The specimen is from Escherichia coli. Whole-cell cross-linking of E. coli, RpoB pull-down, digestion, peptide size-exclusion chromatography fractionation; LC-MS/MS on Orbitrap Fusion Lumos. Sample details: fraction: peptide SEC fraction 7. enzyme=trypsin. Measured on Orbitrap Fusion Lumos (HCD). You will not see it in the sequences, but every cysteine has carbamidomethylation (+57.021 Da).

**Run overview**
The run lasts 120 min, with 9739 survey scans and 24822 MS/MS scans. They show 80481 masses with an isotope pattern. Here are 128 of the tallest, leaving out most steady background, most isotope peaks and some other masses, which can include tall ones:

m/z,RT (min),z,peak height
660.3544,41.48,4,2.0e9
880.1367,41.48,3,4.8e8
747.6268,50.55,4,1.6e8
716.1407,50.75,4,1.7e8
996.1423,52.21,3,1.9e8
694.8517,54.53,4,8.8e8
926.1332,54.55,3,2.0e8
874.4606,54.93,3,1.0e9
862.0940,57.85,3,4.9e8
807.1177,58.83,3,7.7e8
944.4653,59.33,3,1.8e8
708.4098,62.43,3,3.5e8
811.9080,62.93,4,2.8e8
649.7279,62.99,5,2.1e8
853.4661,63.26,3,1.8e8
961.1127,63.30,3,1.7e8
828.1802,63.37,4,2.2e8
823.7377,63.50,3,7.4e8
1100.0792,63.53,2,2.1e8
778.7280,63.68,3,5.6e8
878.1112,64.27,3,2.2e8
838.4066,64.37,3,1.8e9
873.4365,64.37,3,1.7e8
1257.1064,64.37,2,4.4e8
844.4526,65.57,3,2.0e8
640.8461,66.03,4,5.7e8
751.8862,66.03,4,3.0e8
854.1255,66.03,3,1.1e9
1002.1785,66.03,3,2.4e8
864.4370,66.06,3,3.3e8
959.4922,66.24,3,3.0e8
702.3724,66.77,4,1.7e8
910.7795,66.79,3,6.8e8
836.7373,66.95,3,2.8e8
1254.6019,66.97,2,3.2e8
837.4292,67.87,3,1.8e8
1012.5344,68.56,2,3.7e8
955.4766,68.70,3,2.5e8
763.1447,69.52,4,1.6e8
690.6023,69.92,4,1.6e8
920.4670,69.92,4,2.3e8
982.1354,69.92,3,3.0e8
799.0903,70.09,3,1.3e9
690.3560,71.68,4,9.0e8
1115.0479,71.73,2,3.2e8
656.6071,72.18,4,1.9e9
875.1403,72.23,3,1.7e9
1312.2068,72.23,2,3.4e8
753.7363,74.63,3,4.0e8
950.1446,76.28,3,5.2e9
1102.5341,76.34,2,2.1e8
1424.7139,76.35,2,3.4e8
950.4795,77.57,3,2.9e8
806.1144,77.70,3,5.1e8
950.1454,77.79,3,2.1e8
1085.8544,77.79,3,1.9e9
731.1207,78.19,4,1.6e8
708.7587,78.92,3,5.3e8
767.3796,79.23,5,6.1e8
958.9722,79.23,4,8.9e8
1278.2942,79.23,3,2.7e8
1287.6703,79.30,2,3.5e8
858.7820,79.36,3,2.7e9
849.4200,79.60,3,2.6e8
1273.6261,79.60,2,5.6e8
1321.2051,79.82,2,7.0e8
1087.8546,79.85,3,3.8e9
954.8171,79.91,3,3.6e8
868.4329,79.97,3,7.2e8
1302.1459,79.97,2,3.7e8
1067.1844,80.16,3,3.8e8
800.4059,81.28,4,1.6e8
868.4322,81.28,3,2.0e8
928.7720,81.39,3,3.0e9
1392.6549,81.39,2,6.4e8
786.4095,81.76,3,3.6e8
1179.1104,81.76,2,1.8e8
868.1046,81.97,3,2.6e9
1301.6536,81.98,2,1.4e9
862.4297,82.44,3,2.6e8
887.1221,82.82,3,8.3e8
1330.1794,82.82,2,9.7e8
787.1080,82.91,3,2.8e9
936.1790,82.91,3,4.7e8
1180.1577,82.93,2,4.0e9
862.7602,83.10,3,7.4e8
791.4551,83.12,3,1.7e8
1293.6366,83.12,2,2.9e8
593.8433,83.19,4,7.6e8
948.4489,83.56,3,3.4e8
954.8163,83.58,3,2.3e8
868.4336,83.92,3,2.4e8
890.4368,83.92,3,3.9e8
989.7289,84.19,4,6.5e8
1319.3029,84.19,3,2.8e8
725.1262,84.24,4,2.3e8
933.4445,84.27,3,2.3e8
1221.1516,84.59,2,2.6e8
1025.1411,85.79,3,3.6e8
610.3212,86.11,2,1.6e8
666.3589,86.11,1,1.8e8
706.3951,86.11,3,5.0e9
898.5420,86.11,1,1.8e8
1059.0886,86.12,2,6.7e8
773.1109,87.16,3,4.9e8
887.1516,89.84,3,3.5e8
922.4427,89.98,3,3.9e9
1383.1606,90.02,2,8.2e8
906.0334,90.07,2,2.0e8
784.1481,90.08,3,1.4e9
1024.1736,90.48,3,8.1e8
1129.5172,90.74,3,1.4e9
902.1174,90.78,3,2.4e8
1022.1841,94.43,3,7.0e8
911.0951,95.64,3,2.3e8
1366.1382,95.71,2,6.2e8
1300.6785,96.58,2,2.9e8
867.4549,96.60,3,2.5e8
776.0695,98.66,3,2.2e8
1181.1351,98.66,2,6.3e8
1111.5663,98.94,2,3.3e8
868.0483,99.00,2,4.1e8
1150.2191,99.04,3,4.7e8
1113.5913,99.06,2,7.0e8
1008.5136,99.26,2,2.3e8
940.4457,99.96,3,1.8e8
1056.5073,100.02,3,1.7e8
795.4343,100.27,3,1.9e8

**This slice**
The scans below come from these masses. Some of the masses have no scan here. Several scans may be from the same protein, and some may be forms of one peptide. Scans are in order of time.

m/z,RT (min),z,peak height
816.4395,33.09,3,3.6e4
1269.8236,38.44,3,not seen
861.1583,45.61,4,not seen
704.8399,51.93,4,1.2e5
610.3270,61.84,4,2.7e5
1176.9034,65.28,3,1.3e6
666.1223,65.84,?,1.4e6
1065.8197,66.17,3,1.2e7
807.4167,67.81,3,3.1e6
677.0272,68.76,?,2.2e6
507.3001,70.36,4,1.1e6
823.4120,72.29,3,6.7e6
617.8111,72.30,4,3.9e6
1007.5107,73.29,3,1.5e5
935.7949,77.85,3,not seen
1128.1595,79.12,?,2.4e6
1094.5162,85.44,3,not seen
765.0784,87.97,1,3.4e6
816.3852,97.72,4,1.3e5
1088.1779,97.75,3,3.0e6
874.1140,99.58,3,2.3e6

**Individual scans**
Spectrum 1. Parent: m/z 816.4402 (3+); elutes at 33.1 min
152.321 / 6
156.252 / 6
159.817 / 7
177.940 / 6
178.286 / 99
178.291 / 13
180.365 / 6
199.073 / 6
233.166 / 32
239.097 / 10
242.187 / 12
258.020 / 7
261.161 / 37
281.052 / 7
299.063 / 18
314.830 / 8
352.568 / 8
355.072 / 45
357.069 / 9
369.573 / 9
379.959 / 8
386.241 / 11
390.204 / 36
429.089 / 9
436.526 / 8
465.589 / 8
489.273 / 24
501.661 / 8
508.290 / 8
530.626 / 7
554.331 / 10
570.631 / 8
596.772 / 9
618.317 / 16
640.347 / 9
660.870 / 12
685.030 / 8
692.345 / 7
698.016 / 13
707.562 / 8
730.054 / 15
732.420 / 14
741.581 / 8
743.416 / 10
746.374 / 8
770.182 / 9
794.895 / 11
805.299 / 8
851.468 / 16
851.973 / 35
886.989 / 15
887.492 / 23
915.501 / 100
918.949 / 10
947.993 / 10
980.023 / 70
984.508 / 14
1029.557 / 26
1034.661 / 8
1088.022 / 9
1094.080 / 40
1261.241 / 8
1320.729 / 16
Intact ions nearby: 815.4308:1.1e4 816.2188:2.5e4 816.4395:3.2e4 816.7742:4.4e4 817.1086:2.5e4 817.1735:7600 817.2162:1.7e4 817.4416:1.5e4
Leading candidate: IFEVEGAAPAAAPAKQEAAAPAPAAK
Estimated probability: 90%
Fragment matches: 915.501: y21++, 980.023: y22++, 1094.080: y24++, 261.161: b2+, 390.204: b3+, 233.166: a2+, 1029.557: y23++, 489.273: b4+, 887.492: y20++ M+1, 618.317: b5+, 851.468: y19++, 1320.729: y14+, 886.989: y20++, 660.870: y14++, 386.241: y4+, 554.331: y6+, 746.374: b7+

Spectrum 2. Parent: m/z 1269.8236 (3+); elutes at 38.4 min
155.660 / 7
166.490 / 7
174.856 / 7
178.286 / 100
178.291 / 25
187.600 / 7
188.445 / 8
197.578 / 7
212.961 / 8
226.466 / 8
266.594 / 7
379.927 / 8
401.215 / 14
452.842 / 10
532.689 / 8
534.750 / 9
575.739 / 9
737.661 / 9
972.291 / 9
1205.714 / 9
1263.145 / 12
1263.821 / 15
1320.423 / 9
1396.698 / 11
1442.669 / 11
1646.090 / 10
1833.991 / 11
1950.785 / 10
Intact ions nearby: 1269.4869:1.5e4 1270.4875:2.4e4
Leading candidate: not identified

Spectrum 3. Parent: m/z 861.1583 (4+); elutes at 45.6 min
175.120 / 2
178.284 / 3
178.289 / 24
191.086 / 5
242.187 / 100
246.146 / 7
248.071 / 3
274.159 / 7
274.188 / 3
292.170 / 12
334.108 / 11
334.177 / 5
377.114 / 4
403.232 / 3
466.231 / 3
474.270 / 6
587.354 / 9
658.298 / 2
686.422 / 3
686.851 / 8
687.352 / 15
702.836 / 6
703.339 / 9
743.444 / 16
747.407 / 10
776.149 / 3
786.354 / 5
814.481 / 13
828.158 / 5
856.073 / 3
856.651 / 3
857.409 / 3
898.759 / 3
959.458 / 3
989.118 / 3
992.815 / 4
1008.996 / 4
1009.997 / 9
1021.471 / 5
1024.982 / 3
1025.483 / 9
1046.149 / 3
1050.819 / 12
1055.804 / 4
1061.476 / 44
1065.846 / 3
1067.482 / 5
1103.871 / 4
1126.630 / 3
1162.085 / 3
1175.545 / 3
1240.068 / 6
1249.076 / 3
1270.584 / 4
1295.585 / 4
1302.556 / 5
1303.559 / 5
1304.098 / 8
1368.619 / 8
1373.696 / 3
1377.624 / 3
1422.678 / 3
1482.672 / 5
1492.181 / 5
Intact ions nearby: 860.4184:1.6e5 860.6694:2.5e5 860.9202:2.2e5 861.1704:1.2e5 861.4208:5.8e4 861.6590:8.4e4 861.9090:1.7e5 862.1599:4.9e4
Leading candidate: no confident match

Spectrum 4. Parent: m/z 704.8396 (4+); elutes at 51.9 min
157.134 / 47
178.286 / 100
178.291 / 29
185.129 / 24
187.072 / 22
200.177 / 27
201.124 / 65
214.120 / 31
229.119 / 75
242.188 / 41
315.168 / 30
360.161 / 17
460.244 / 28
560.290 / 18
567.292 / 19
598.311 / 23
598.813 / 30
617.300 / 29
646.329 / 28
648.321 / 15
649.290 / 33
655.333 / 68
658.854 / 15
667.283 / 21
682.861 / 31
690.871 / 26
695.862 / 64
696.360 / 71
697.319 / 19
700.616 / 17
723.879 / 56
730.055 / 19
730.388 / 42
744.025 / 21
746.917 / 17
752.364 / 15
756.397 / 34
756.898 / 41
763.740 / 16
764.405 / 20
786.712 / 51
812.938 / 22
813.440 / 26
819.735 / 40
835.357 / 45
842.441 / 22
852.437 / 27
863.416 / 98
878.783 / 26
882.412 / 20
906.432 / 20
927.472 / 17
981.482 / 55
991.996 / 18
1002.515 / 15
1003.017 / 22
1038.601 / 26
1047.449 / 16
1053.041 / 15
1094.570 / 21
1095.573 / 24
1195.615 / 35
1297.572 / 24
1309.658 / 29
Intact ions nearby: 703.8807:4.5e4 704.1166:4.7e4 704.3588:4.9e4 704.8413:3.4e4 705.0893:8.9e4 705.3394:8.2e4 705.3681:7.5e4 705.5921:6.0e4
Leading candidate: VEMVQIVRPEDSMAALEEM(ox)TGHAEK
Estimated probability: 85%
Fragment matches: 863.416: y23+++, 229.119: b2+, 201.124: a2+, 786.712: y21+++, 819.735: y22+++, 744.025: y20+++, 906.432: y24+++, 360.161: b3+, 1047.449: y9+

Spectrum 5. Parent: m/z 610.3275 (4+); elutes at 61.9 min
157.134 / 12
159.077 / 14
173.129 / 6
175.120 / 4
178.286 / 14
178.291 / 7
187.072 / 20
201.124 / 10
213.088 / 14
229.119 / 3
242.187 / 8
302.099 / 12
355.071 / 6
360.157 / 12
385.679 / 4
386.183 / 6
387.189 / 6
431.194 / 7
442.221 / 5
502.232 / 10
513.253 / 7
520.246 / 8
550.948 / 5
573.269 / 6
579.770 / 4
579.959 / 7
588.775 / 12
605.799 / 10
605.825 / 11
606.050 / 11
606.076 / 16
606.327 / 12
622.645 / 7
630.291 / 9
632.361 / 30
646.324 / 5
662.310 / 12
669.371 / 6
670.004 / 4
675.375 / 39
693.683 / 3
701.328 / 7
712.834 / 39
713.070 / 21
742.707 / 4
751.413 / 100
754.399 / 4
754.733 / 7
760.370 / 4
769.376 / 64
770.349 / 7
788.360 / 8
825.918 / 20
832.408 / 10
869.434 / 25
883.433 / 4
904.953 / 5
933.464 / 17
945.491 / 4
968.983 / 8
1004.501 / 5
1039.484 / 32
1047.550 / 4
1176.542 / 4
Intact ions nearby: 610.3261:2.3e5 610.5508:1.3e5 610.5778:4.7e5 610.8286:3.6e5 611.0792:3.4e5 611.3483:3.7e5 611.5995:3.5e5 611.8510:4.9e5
Leading candidate: GEDIEPLRLEVNKLGEELDAAK
Estimated probability: 90%
Fragment matches: 751.413: y20+++, 675.375: y18+++, 632.361: y17+++, 713.070: y19+++, 187.072: b2+, 606.076: precursor-NH3++++, 159.077: a2+, 302.099: b3+, 606.327: precursor-NH3++++ M+1, 605.825: precursor-H2O++++, 201.124: y2-NH3+, 832.408: y8+, 387.189: y4-NH3+, 945.491: y9+

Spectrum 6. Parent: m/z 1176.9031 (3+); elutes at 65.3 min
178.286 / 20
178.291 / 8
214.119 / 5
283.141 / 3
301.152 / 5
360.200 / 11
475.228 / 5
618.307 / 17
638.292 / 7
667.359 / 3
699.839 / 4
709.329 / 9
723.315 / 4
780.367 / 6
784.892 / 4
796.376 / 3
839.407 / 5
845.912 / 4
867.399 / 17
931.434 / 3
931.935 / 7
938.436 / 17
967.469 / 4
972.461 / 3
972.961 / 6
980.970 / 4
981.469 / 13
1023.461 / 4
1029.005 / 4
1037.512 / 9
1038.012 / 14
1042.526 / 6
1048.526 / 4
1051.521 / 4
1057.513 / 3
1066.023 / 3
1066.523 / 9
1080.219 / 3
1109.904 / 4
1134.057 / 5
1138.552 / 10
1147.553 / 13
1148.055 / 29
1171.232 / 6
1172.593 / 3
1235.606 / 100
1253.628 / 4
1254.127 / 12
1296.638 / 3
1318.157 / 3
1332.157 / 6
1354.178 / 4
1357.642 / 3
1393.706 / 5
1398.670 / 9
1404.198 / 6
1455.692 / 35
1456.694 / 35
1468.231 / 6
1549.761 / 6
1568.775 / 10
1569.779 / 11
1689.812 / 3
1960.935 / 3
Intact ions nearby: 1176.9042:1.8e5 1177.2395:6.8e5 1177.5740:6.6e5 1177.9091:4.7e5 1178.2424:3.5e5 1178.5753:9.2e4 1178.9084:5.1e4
Leading candidate: VNSMYQTAQPHVYAVGDVIGYPSLASAAYDQGR
Estimated probability: 99%
Fragment matches: 1235.606: y12+, 1456.694: y14+ M+1, 1455.692: y14+, 1148.055: b21++ M+1, 938.436: y9+, 867.399: y8+, 618.307: y12++, 1038.012: b19++ M+1, 1147.553: b21++, 1569.779: y15+ M+1, 360.200: y3+, 1138.552: y11+, 1568.775: y15+, 1398.670: y13+, 709.329: y6+, 1037.512: b19++, 638.292: y5+, 1171.232: precursor-NH3+++, 780.367: y7+, 972.961: b18-NH3++ M+1, 301.152: b3+, 214.119: b2+, 475.228: y4+, 699.839: y13++, 1023.461: b9+, 1051.521: y10+, 1253.628: y24++, 1029.005: b19-NH3++, 784.892: y15++, 980.970: b18++, 723.315: b6+, 1057.513: b20-NH3++, 972.461: b18-NH3++, 1960.935: b18+, 283.141: b3-H2O+, 667.359: int(PHVYAV), 931.434: b17++, 1066.023: b20++, 1689.812: b15+

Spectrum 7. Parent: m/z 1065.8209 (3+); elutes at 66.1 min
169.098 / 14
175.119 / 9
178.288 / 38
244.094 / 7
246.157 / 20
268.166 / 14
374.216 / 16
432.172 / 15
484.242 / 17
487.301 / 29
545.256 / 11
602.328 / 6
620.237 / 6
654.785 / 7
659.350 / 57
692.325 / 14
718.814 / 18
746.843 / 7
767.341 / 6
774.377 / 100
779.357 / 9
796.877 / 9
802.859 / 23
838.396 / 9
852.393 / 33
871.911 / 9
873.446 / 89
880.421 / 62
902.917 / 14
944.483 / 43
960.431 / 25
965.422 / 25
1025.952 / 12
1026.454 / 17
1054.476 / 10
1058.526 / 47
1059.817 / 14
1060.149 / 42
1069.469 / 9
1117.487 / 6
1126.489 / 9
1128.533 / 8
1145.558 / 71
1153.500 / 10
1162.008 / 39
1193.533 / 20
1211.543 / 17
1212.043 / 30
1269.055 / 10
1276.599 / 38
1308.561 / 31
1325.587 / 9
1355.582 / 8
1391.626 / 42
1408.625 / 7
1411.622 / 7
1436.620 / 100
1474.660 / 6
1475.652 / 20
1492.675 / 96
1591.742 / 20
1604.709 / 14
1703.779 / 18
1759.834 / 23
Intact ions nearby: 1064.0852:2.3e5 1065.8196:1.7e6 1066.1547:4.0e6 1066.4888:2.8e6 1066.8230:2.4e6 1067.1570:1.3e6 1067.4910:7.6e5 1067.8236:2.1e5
Leading candidate: YMHLFSGEVEDQPAVTDMSNAVDGDLQAR
Estimated probability: 99%
Fragment matches: 1436.620: b12+, 774.377: y7+, 1492.675: y14+, 873.446: y8+, 1145.558: y11+, 880.421: y17++, 659.350: y6+, 1058.526: y10+, 944.483: y9+, 1060.149: precursor-NH3+++, 1391.626: y13+, 1162.008: b21++, 1276.599: y12+, 852.393: b15++, 1308.561: b11+, 1212.043: b22++ M+1, 487.301: y4+, 965.422: b8+, 960.431: b17++, 802.859: b14++, 1759.834: y17+, 1475.652: b27++, 1193.533: b10+, 1591.742: y15+, 246.157: y2+, 1703.779: b15+, 718.814: b12++, 1211.543: b22++, 1026.454: b18++ M+1, 484.242: int(PAVTD), 374.216: y3+, 432.172: b3+, 1059.817: precursor-H2O+++, 169.098: int(PA), 1604.709: b14+, 268.166: int(PAV), 692.325: b5+, 902.917: b16++, 1025.952: b18++, 545.256: b4+, 1269.055: b23++, 1153.500: b21-NH3++, 1126.489: b20++, 871.911: y17-NH3++, 1069.469: b19++, 779.357: b6+, 175.119: y1+, 1128.533: y11-NH3+, 654.785: b11++, 746.843: y14++, 244.094: int(DQ), 1408.625: a12+, 1411.622: b26++, 602.328: y5+, 1474.660: y14-H2O+, 767.341: b13++, 1117.487: b20-H2O++

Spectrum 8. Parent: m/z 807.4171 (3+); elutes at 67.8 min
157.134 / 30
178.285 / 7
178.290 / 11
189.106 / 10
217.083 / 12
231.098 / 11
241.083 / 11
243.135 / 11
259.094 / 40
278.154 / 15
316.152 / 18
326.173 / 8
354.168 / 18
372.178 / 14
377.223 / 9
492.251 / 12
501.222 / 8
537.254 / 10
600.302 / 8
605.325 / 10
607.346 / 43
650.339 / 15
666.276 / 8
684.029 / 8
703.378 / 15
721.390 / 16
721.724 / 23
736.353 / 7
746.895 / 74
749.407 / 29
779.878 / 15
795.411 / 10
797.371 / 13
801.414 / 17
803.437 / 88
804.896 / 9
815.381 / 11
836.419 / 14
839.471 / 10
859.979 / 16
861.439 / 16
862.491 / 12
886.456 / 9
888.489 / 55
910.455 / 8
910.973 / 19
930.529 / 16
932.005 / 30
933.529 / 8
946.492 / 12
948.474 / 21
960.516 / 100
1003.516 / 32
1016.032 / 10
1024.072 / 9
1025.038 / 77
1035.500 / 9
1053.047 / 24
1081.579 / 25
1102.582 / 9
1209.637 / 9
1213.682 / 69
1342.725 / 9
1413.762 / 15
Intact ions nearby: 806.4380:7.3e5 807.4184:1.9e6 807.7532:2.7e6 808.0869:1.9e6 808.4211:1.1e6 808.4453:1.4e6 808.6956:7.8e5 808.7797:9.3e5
Leading candidate: TDVVNAVLEKECEAIVLTDSSK
Estimated probability: 99%
Fragment matches: 1003.516: y18++, 749.407: y7+, 1053.047: y19++, 910.973: y16++, 316.152: b3+, 801.414: precursor-H2O+++, 861.439: y15++, 650.339: y6+, 779.878: b14++, 836.419: b15++, 862.491: y8+, 946.492: y17++, 217.083: b2+, 537.254: y5+, 1102.582: y20++, 804.896: y14++, 933.529: y9+, 600.302: b6+

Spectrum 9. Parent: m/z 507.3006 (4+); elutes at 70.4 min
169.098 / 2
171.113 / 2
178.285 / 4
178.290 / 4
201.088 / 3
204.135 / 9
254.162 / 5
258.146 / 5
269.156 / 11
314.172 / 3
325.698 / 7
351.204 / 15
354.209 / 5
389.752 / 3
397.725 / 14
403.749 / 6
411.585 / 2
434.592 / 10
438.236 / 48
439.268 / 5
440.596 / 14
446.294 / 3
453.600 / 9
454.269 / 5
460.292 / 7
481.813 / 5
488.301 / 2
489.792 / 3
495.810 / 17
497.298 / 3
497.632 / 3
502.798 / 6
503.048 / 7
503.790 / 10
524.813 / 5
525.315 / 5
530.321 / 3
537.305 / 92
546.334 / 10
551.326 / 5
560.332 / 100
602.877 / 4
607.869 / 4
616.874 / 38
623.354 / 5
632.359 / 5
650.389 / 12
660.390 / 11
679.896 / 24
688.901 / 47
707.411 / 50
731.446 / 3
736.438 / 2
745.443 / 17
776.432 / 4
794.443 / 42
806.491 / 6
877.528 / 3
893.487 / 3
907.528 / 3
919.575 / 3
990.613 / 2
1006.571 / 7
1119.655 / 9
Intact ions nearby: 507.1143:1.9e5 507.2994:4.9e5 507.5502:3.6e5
Leading candidate: no peptide assigned

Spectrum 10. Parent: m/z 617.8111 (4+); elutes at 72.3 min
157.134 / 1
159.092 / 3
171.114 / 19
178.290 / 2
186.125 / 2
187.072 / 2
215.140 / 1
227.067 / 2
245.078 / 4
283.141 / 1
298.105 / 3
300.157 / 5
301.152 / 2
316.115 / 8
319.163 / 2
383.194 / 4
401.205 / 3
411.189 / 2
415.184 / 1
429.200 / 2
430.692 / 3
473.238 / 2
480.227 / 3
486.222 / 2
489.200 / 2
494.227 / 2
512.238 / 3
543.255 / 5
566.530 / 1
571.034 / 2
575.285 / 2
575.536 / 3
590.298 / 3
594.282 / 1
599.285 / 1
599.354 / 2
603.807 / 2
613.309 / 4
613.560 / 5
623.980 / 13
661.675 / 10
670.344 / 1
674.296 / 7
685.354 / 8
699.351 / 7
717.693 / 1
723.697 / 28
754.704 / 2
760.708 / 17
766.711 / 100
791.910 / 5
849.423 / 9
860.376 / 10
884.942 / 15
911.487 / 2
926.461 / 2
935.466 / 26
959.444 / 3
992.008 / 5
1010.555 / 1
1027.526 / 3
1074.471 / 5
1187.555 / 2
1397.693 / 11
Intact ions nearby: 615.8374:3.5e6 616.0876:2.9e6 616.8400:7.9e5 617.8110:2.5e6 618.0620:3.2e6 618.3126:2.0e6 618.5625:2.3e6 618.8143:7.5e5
Leading candidate: GIEDALTADGKPLLDVWMSHGDK
Estimated probability: 99%
Fragment matches: 766.711: y21+++, 723.697: y20+++, 935.466: y17++, 171.114: b2+, 884.942: y16++, 623.980: y17+++, 1397.693: y12+, 661.675: y18+++, 860.376: y7+, 849.423: y15++, 316.115: int(EDA), 685.354: y19+++, 699.351: y12++, 674.296: y6+, 791.910: y14++, 543.255: y5+, 992.008: y18++, 613.560: precursor-NH3++++, 1074.471: y9+, 300.157: b3+, 245.078: int(ED), 613.309: precursor-H2O++++, 590.298: y16+++, 1027.526: y19++, 480.227: y8++, 430.692: y7++, 959.444: y8+, 401.205: int(DALT), 159.092: W immonium, 298.105: int(EDA-H2O), 575.536: y21++++ M+1, 1187.555: y10+, 926.461: y17-H2O++, 186.125: int(GK), 575.285: y21++++, 429.200: int(IEDA), 486.222: b5+, 187.072: int(DA), 227.067: int(ED-H2O), 301.152: y3-H2O+, 319.163: y3+, 415.184: b4+, 594.282: y10++, 215.140: int(LT)

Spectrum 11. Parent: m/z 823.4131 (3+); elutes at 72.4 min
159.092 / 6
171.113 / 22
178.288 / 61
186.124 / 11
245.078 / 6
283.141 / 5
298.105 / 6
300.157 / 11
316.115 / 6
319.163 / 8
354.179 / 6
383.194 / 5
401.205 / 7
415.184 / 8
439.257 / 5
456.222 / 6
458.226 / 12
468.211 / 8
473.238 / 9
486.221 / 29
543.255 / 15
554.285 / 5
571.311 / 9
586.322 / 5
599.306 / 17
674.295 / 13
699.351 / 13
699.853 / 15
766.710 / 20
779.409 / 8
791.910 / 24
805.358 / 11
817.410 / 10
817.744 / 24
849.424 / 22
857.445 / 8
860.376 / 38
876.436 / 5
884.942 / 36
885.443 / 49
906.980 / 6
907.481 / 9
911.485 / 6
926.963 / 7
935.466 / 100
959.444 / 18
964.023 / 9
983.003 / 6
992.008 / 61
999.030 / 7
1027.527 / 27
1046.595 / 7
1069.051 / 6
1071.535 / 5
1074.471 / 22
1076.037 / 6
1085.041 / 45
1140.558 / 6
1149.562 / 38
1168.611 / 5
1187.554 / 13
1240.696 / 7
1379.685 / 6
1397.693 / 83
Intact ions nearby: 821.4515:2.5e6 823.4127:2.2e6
The same neutral mass as scan 10, in a different charge state and at about the same time. The peaks in common include scan 10's y12++, y14++, y15++, y16++, y17++, y18++, y19++ and y21+++.
Leading candidate: GIEDALTADGKPLLDVWMSHGDK
Estimated probability: 99%
Fragment matches: 935.466: y17++, 1397.693: y12+, 992.008: y18++, 885.443: y16++ M+1, 1085.041: y20++, 1149.562: y21++, 860.376: y7+, 884.942: y16++, 486.221: b5+, 1027.527: y19++, 791.910: y14++, 817.744: precursor-NH3+++, 171.113: b2+, 1074.471: y9+, 849.424: y15++, 766.710: y21+++, 959.444: y8+, 599.306: b6+, 699.853: y12++ M+1, 543.255: y5+, 674.295: y6+, 1187.554: y10+, 699.351: y12++, 458.226: a5+, 300.157: b3+, 186.124: int(GK), 817.410: precursor-H2O+++, 571.311: a6+, 319.163: y3+, 468.211: b5-H2O+, 415.184: b4+, 401.205: int(DALT), 245.078: int(ED), 1140.558: y21-H2O++, 983.003: y18-H2O++, 298.105: int(EDA-H2O), 1379.685: y12-H2O+, 1076.037: y20-H2O++, 316.115: int(EDA), 159.092: W immonium, 456.222: y4+, 876.436: y16-NH3++, 439.257: int(PLLD), 1071.535: b11+

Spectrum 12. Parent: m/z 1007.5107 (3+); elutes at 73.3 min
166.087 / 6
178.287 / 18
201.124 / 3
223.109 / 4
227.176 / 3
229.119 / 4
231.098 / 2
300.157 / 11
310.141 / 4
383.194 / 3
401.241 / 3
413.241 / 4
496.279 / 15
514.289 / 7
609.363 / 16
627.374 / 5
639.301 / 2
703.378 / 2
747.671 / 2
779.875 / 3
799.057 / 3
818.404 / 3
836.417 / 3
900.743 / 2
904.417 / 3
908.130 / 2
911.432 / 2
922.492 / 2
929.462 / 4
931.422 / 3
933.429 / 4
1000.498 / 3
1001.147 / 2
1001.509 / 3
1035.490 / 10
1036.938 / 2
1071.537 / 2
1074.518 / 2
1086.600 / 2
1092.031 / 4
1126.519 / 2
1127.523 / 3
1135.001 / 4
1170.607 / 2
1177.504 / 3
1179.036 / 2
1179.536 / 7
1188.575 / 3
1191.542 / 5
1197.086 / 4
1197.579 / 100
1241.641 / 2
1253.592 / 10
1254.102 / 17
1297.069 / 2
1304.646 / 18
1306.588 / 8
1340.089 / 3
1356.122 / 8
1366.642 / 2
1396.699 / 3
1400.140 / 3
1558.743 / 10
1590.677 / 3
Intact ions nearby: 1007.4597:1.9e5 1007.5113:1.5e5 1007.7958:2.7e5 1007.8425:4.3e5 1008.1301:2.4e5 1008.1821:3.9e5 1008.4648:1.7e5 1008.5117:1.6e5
Leading candidate: DIALTIPNLPADEVPVGKDEN(deam)DNVEVSR
Estimated probability: 90%
Fragment matches: 1197.579: y22++, 1304.646: y24++, 609.363: b6-H2O+, 496.279: b5-H2O+, 300.157: b3+, 1035.490: y19++, 1558.743: y14+, 514.289: b5+, 627.374: b6+, 413.241: b4+, 229.119: b2+, 1092.031: y20++, 933.429: y8+, 1396.699: y26++, 201.124: a2+, 1177.504: y10+, 779.875: y14++, 1001.509: precursor-H2O+++, 1188.575: y22-H2O++, 818.404: y7+, 703.378: y6+

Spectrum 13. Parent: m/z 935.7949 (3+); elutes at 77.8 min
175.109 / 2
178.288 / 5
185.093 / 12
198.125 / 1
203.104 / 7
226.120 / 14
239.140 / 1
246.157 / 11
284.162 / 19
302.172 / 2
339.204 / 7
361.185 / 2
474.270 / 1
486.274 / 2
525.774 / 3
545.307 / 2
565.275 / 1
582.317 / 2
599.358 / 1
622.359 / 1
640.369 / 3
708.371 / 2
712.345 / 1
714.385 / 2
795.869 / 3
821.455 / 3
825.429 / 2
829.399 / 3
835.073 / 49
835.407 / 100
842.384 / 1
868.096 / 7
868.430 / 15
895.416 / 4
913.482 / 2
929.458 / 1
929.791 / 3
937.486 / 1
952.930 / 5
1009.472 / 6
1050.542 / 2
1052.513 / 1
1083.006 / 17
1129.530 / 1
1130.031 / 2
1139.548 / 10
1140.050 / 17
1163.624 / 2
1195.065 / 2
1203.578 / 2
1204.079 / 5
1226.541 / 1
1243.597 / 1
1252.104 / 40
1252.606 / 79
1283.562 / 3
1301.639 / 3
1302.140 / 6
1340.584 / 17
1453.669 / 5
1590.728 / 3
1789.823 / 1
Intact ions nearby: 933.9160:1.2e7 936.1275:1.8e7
Leading candidate: TTVPQIFIDAQH(ox)IGGCDDLYALDAR
Estimated probability: 35%
Fragment matches: 835.407: y22+++, 1252.606: y22++, 284.162: b3-H2O+, 1140.050: y20++, 868.430: y23+++, 185.093: b2-H2O+, 246.157: y2+, 339.204: int(PQI), 203.104: b2+, 1302.140: y23++, 1204.079: y21++, 821.455: y7+, 640.369: b6+, 929.791: precursor-H2O+++, 708.371: y6+, 302.172: b3+, 486.274: int(PQIF), 714.385: int(PQIFID), 545.307: y5+, 175.109: a2+, 1195.065: y21-H2O++, 361.185: y3+, 622.359: b6-H2O+, 599.358: int(PQIFI), 1243.597: y22-H2O++, 474.270: y4+

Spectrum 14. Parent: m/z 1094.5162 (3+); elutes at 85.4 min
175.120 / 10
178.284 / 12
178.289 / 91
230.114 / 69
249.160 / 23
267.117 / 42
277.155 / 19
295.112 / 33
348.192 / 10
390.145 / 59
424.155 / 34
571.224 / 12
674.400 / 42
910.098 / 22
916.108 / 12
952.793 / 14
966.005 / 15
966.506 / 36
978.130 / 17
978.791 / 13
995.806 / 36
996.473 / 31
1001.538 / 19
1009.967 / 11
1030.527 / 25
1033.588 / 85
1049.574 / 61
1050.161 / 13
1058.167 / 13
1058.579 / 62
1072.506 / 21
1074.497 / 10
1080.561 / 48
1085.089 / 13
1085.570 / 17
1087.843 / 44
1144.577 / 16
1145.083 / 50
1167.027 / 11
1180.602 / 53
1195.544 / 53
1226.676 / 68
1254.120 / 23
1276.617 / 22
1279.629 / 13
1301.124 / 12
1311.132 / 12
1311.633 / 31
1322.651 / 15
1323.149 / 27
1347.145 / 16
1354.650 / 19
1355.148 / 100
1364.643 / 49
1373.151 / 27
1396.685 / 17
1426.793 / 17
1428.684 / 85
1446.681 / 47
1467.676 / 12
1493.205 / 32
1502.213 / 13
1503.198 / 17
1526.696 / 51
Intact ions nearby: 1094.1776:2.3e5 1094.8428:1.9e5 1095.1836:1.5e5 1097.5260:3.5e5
Leading candidate: MYEFSDM(ox)AEVESTLEQLAN(deam)REDGPFVVR as its M+2 isotope
Estimated probability: 70%
Alternative assignments: MYEFSDM(ox)AEVESTLEQ(deam)LANREDGPFVVR as its M+2 isotope, probability 15%
Fragment matches under the best match: 1355.148: y24++, 1428.684: y25++, 1180.602: y21++, 1145.083: y20++, 1080.561: y19++, 1087.843: precursor-H2O+++, 674.400: y6+, 267.117: a2+, 966.506: y17++, 995.806: y26+++, 424.155: b3+, 295.112: b2+, 1493.205: y26++, 1311.633: y23++, 1323.149: y24-CH4SO++, 1254.120: y22++, 1072.506: precursor-CH4SO+++, 1396.685: y25-CH4SO++, 952.793: y25+++, 1279.629: y23-CH4SO++, 1050.161: y27+++, 571.224: b4+, 175.120: y1+

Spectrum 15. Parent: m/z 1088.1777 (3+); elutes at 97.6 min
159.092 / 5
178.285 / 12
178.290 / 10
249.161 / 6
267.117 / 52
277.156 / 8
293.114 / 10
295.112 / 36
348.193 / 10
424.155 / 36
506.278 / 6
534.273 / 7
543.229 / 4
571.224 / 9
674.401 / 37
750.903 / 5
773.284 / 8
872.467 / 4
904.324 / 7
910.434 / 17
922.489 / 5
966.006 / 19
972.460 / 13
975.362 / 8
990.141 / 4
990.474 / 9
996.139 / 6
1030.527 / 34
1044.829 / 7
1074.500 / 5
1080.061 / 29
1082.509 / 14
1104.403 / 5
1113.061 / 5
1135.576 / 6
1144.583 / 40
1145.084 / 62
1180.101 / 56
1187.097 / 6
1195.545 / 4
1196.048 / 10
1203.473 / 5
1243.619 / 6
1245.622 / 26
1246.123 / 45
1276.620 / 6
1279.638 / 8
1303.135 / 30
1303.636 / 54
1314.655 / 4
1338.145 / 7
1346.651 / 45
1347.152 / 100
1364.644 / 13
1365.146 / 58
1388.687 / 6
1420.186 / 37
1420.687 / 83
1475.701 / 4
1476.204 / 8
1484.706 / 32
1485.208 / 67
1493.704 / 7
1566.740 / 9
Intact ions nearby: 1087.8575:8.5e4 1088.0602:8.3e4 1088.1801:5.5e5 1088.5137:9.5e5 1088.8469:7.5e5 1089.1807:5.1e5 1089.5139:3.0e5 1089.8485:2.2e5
Leading candidate: MYEFSDMAEVESTLEQLANREDGPFVVR
Estimated probability: 90%
Fragment matches: 1347.152: y24++ M+1, 1420.687: y25++ M+1, 1485.208: y26++ M+1, 1145.084: y20++ M+1, 1180.101: y21++, 1303.636: y23++ M+1, 267.117: a2+, 1246.123: y22++ M+1, 1346.651: y24++, 1144.583: y20++, 1420.186: y25++, 674.401: y6+, 424.155: b3+, 295.112: b2+, 1030.527: y18++, 1484.706: y26++, 1303.135: y23++, 1080.061: y19++, 1245.622: y22++, 966.006: y17++, 1082.509: precursor-NH3+++, 293.114: int(YE), 990.474: y26+++ M+1, 571.224: b4+, 1476.204: y26-NH3++, 773.284: b6+, 975.362: b8+, 1338.145: y24-NH3++, 904.324: b7+, 1135.576: y20-H2O++, 1104.403: b9+, 750.903: y13++, 922.489: y16++, 1203.473: b10+, 543.229: a4+, 1475.701: y26-H2O++, 990.141: y26+++

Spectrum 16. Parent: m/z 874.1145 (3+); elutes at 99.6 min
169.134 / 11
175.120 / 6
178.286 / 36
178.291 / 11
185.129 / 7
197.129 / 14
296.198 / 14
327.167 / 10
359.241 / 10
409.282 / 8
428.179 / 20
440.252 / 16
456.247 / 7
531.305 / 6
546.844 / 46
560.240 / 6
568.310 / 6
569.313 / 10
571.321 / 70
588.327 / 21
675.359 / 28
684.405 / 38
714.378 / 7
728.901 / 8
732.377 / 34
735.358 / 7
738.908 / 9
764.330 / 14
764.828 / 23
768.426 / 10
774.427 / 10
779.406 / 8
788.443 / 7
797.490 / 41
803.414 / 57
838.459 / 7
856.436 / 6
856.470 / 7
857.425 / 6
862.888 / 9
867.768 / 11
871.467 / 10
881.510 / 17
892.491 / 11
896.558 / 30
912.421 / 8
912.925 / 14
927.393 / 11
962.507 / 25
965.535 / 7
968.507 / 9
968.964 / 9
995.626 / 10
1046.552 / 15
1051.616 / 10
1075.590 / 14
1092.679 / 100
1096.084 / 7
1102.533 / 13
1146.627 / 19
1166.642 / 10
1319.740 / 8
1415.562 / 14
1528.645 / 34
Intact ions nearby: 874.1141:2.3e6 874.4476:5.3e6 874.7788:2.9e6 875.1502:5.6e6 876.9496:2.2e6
Leading candidate: ALEDMGFYCVDNLPVVLLPDLAR
Estimated probability: 99%
Fragment matches: 1092.679: y10+, 571.321: y5+, 546.844: y10++, 797.490: y7+, 684.405: y6+, 1528.645: b13+, 896.558: y8+, 1415.562: b12+, 764.330: b7+, 197.129: int(PV), 296.198: int(PVV), 169.134: int(PV-CO), 927.393: b8+, 359.241: y3+, 995.626: y9+, 409.282: int(LPVV), 185.129: b2+, 838.459: y15-H2O++, 175.120: y1+, 560.240: b5+

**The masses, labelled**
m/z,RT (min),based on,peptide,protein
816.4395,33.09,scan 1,IFEVEGAAPAAAPAKQEAAAPAPAAK,aceF
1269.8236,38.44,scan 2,unassigned,-
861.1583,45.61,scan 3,unassigned,-
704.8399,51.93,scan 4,VEMVQIVRPEDSMAALEEM(ox)TGHAEK,serS
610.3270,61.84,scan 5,GEDIEPLRLEVNKLGEELDAAK,serS
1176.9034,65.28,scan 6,VNSMYQTAQPHVYAVGDVIGYPSLASAAYDQGR,sthA
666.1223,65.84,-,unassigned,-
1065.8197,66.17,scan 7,YMHLFSGEVEDQPAVTDMSNAVDGDLQAR,yceH
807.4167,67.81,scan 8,TDVVNAVLEKECEAIVLTDSSK,yciT
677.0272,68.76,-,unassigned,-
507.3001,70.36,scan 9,unassigned,-
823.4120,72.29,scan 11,GIEDALTADGKPLLDVWMSHGDK,guaA
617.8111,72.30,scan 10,GIEDALTADGKPLLDVWMSHGDK,guaA
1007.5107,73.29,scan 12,DIALTIPNLPADEVPVGKDEN(deam)DNVEVSR,serS
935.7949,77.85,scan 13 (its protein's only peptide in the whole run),TTVPQIFIDAQH(ox)IGGCDDLYALDAR (only a guess),"grxC, if the peptide is right (rests on one peptide)"
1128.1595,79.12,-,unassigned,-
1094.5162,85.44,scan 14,MYEFSDM(ox)AEVESTLEQLAN(deam)REDGPFVVR as its M+2 isotope (uncertain),yceH
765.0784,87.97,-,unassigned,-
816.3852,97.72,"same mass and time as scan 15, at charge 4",MYEFSDMAEVESTLEQLANREDGPFVVR,yceH
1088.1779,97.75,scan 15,MYEFSDMAEVESTLEQLANREDGPFVVR,yceH
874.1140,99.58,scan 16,ALEDMGFYCVDNLPVVLLPDLAR,rapZ

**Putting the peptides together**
- Scans 4, 5 and 12: 3 peptides of Serine--tRNA ligase (serS, P0A8L3). These scans cover residues 65-86, 98-125 and 290-314 of its 430 residues.
- Scans 7, 14 and 15: 2 peptides of UPF0502 protein YceH (yceH, P29217). These scans cover residues 124-151 and 163-191 of its 215 residues.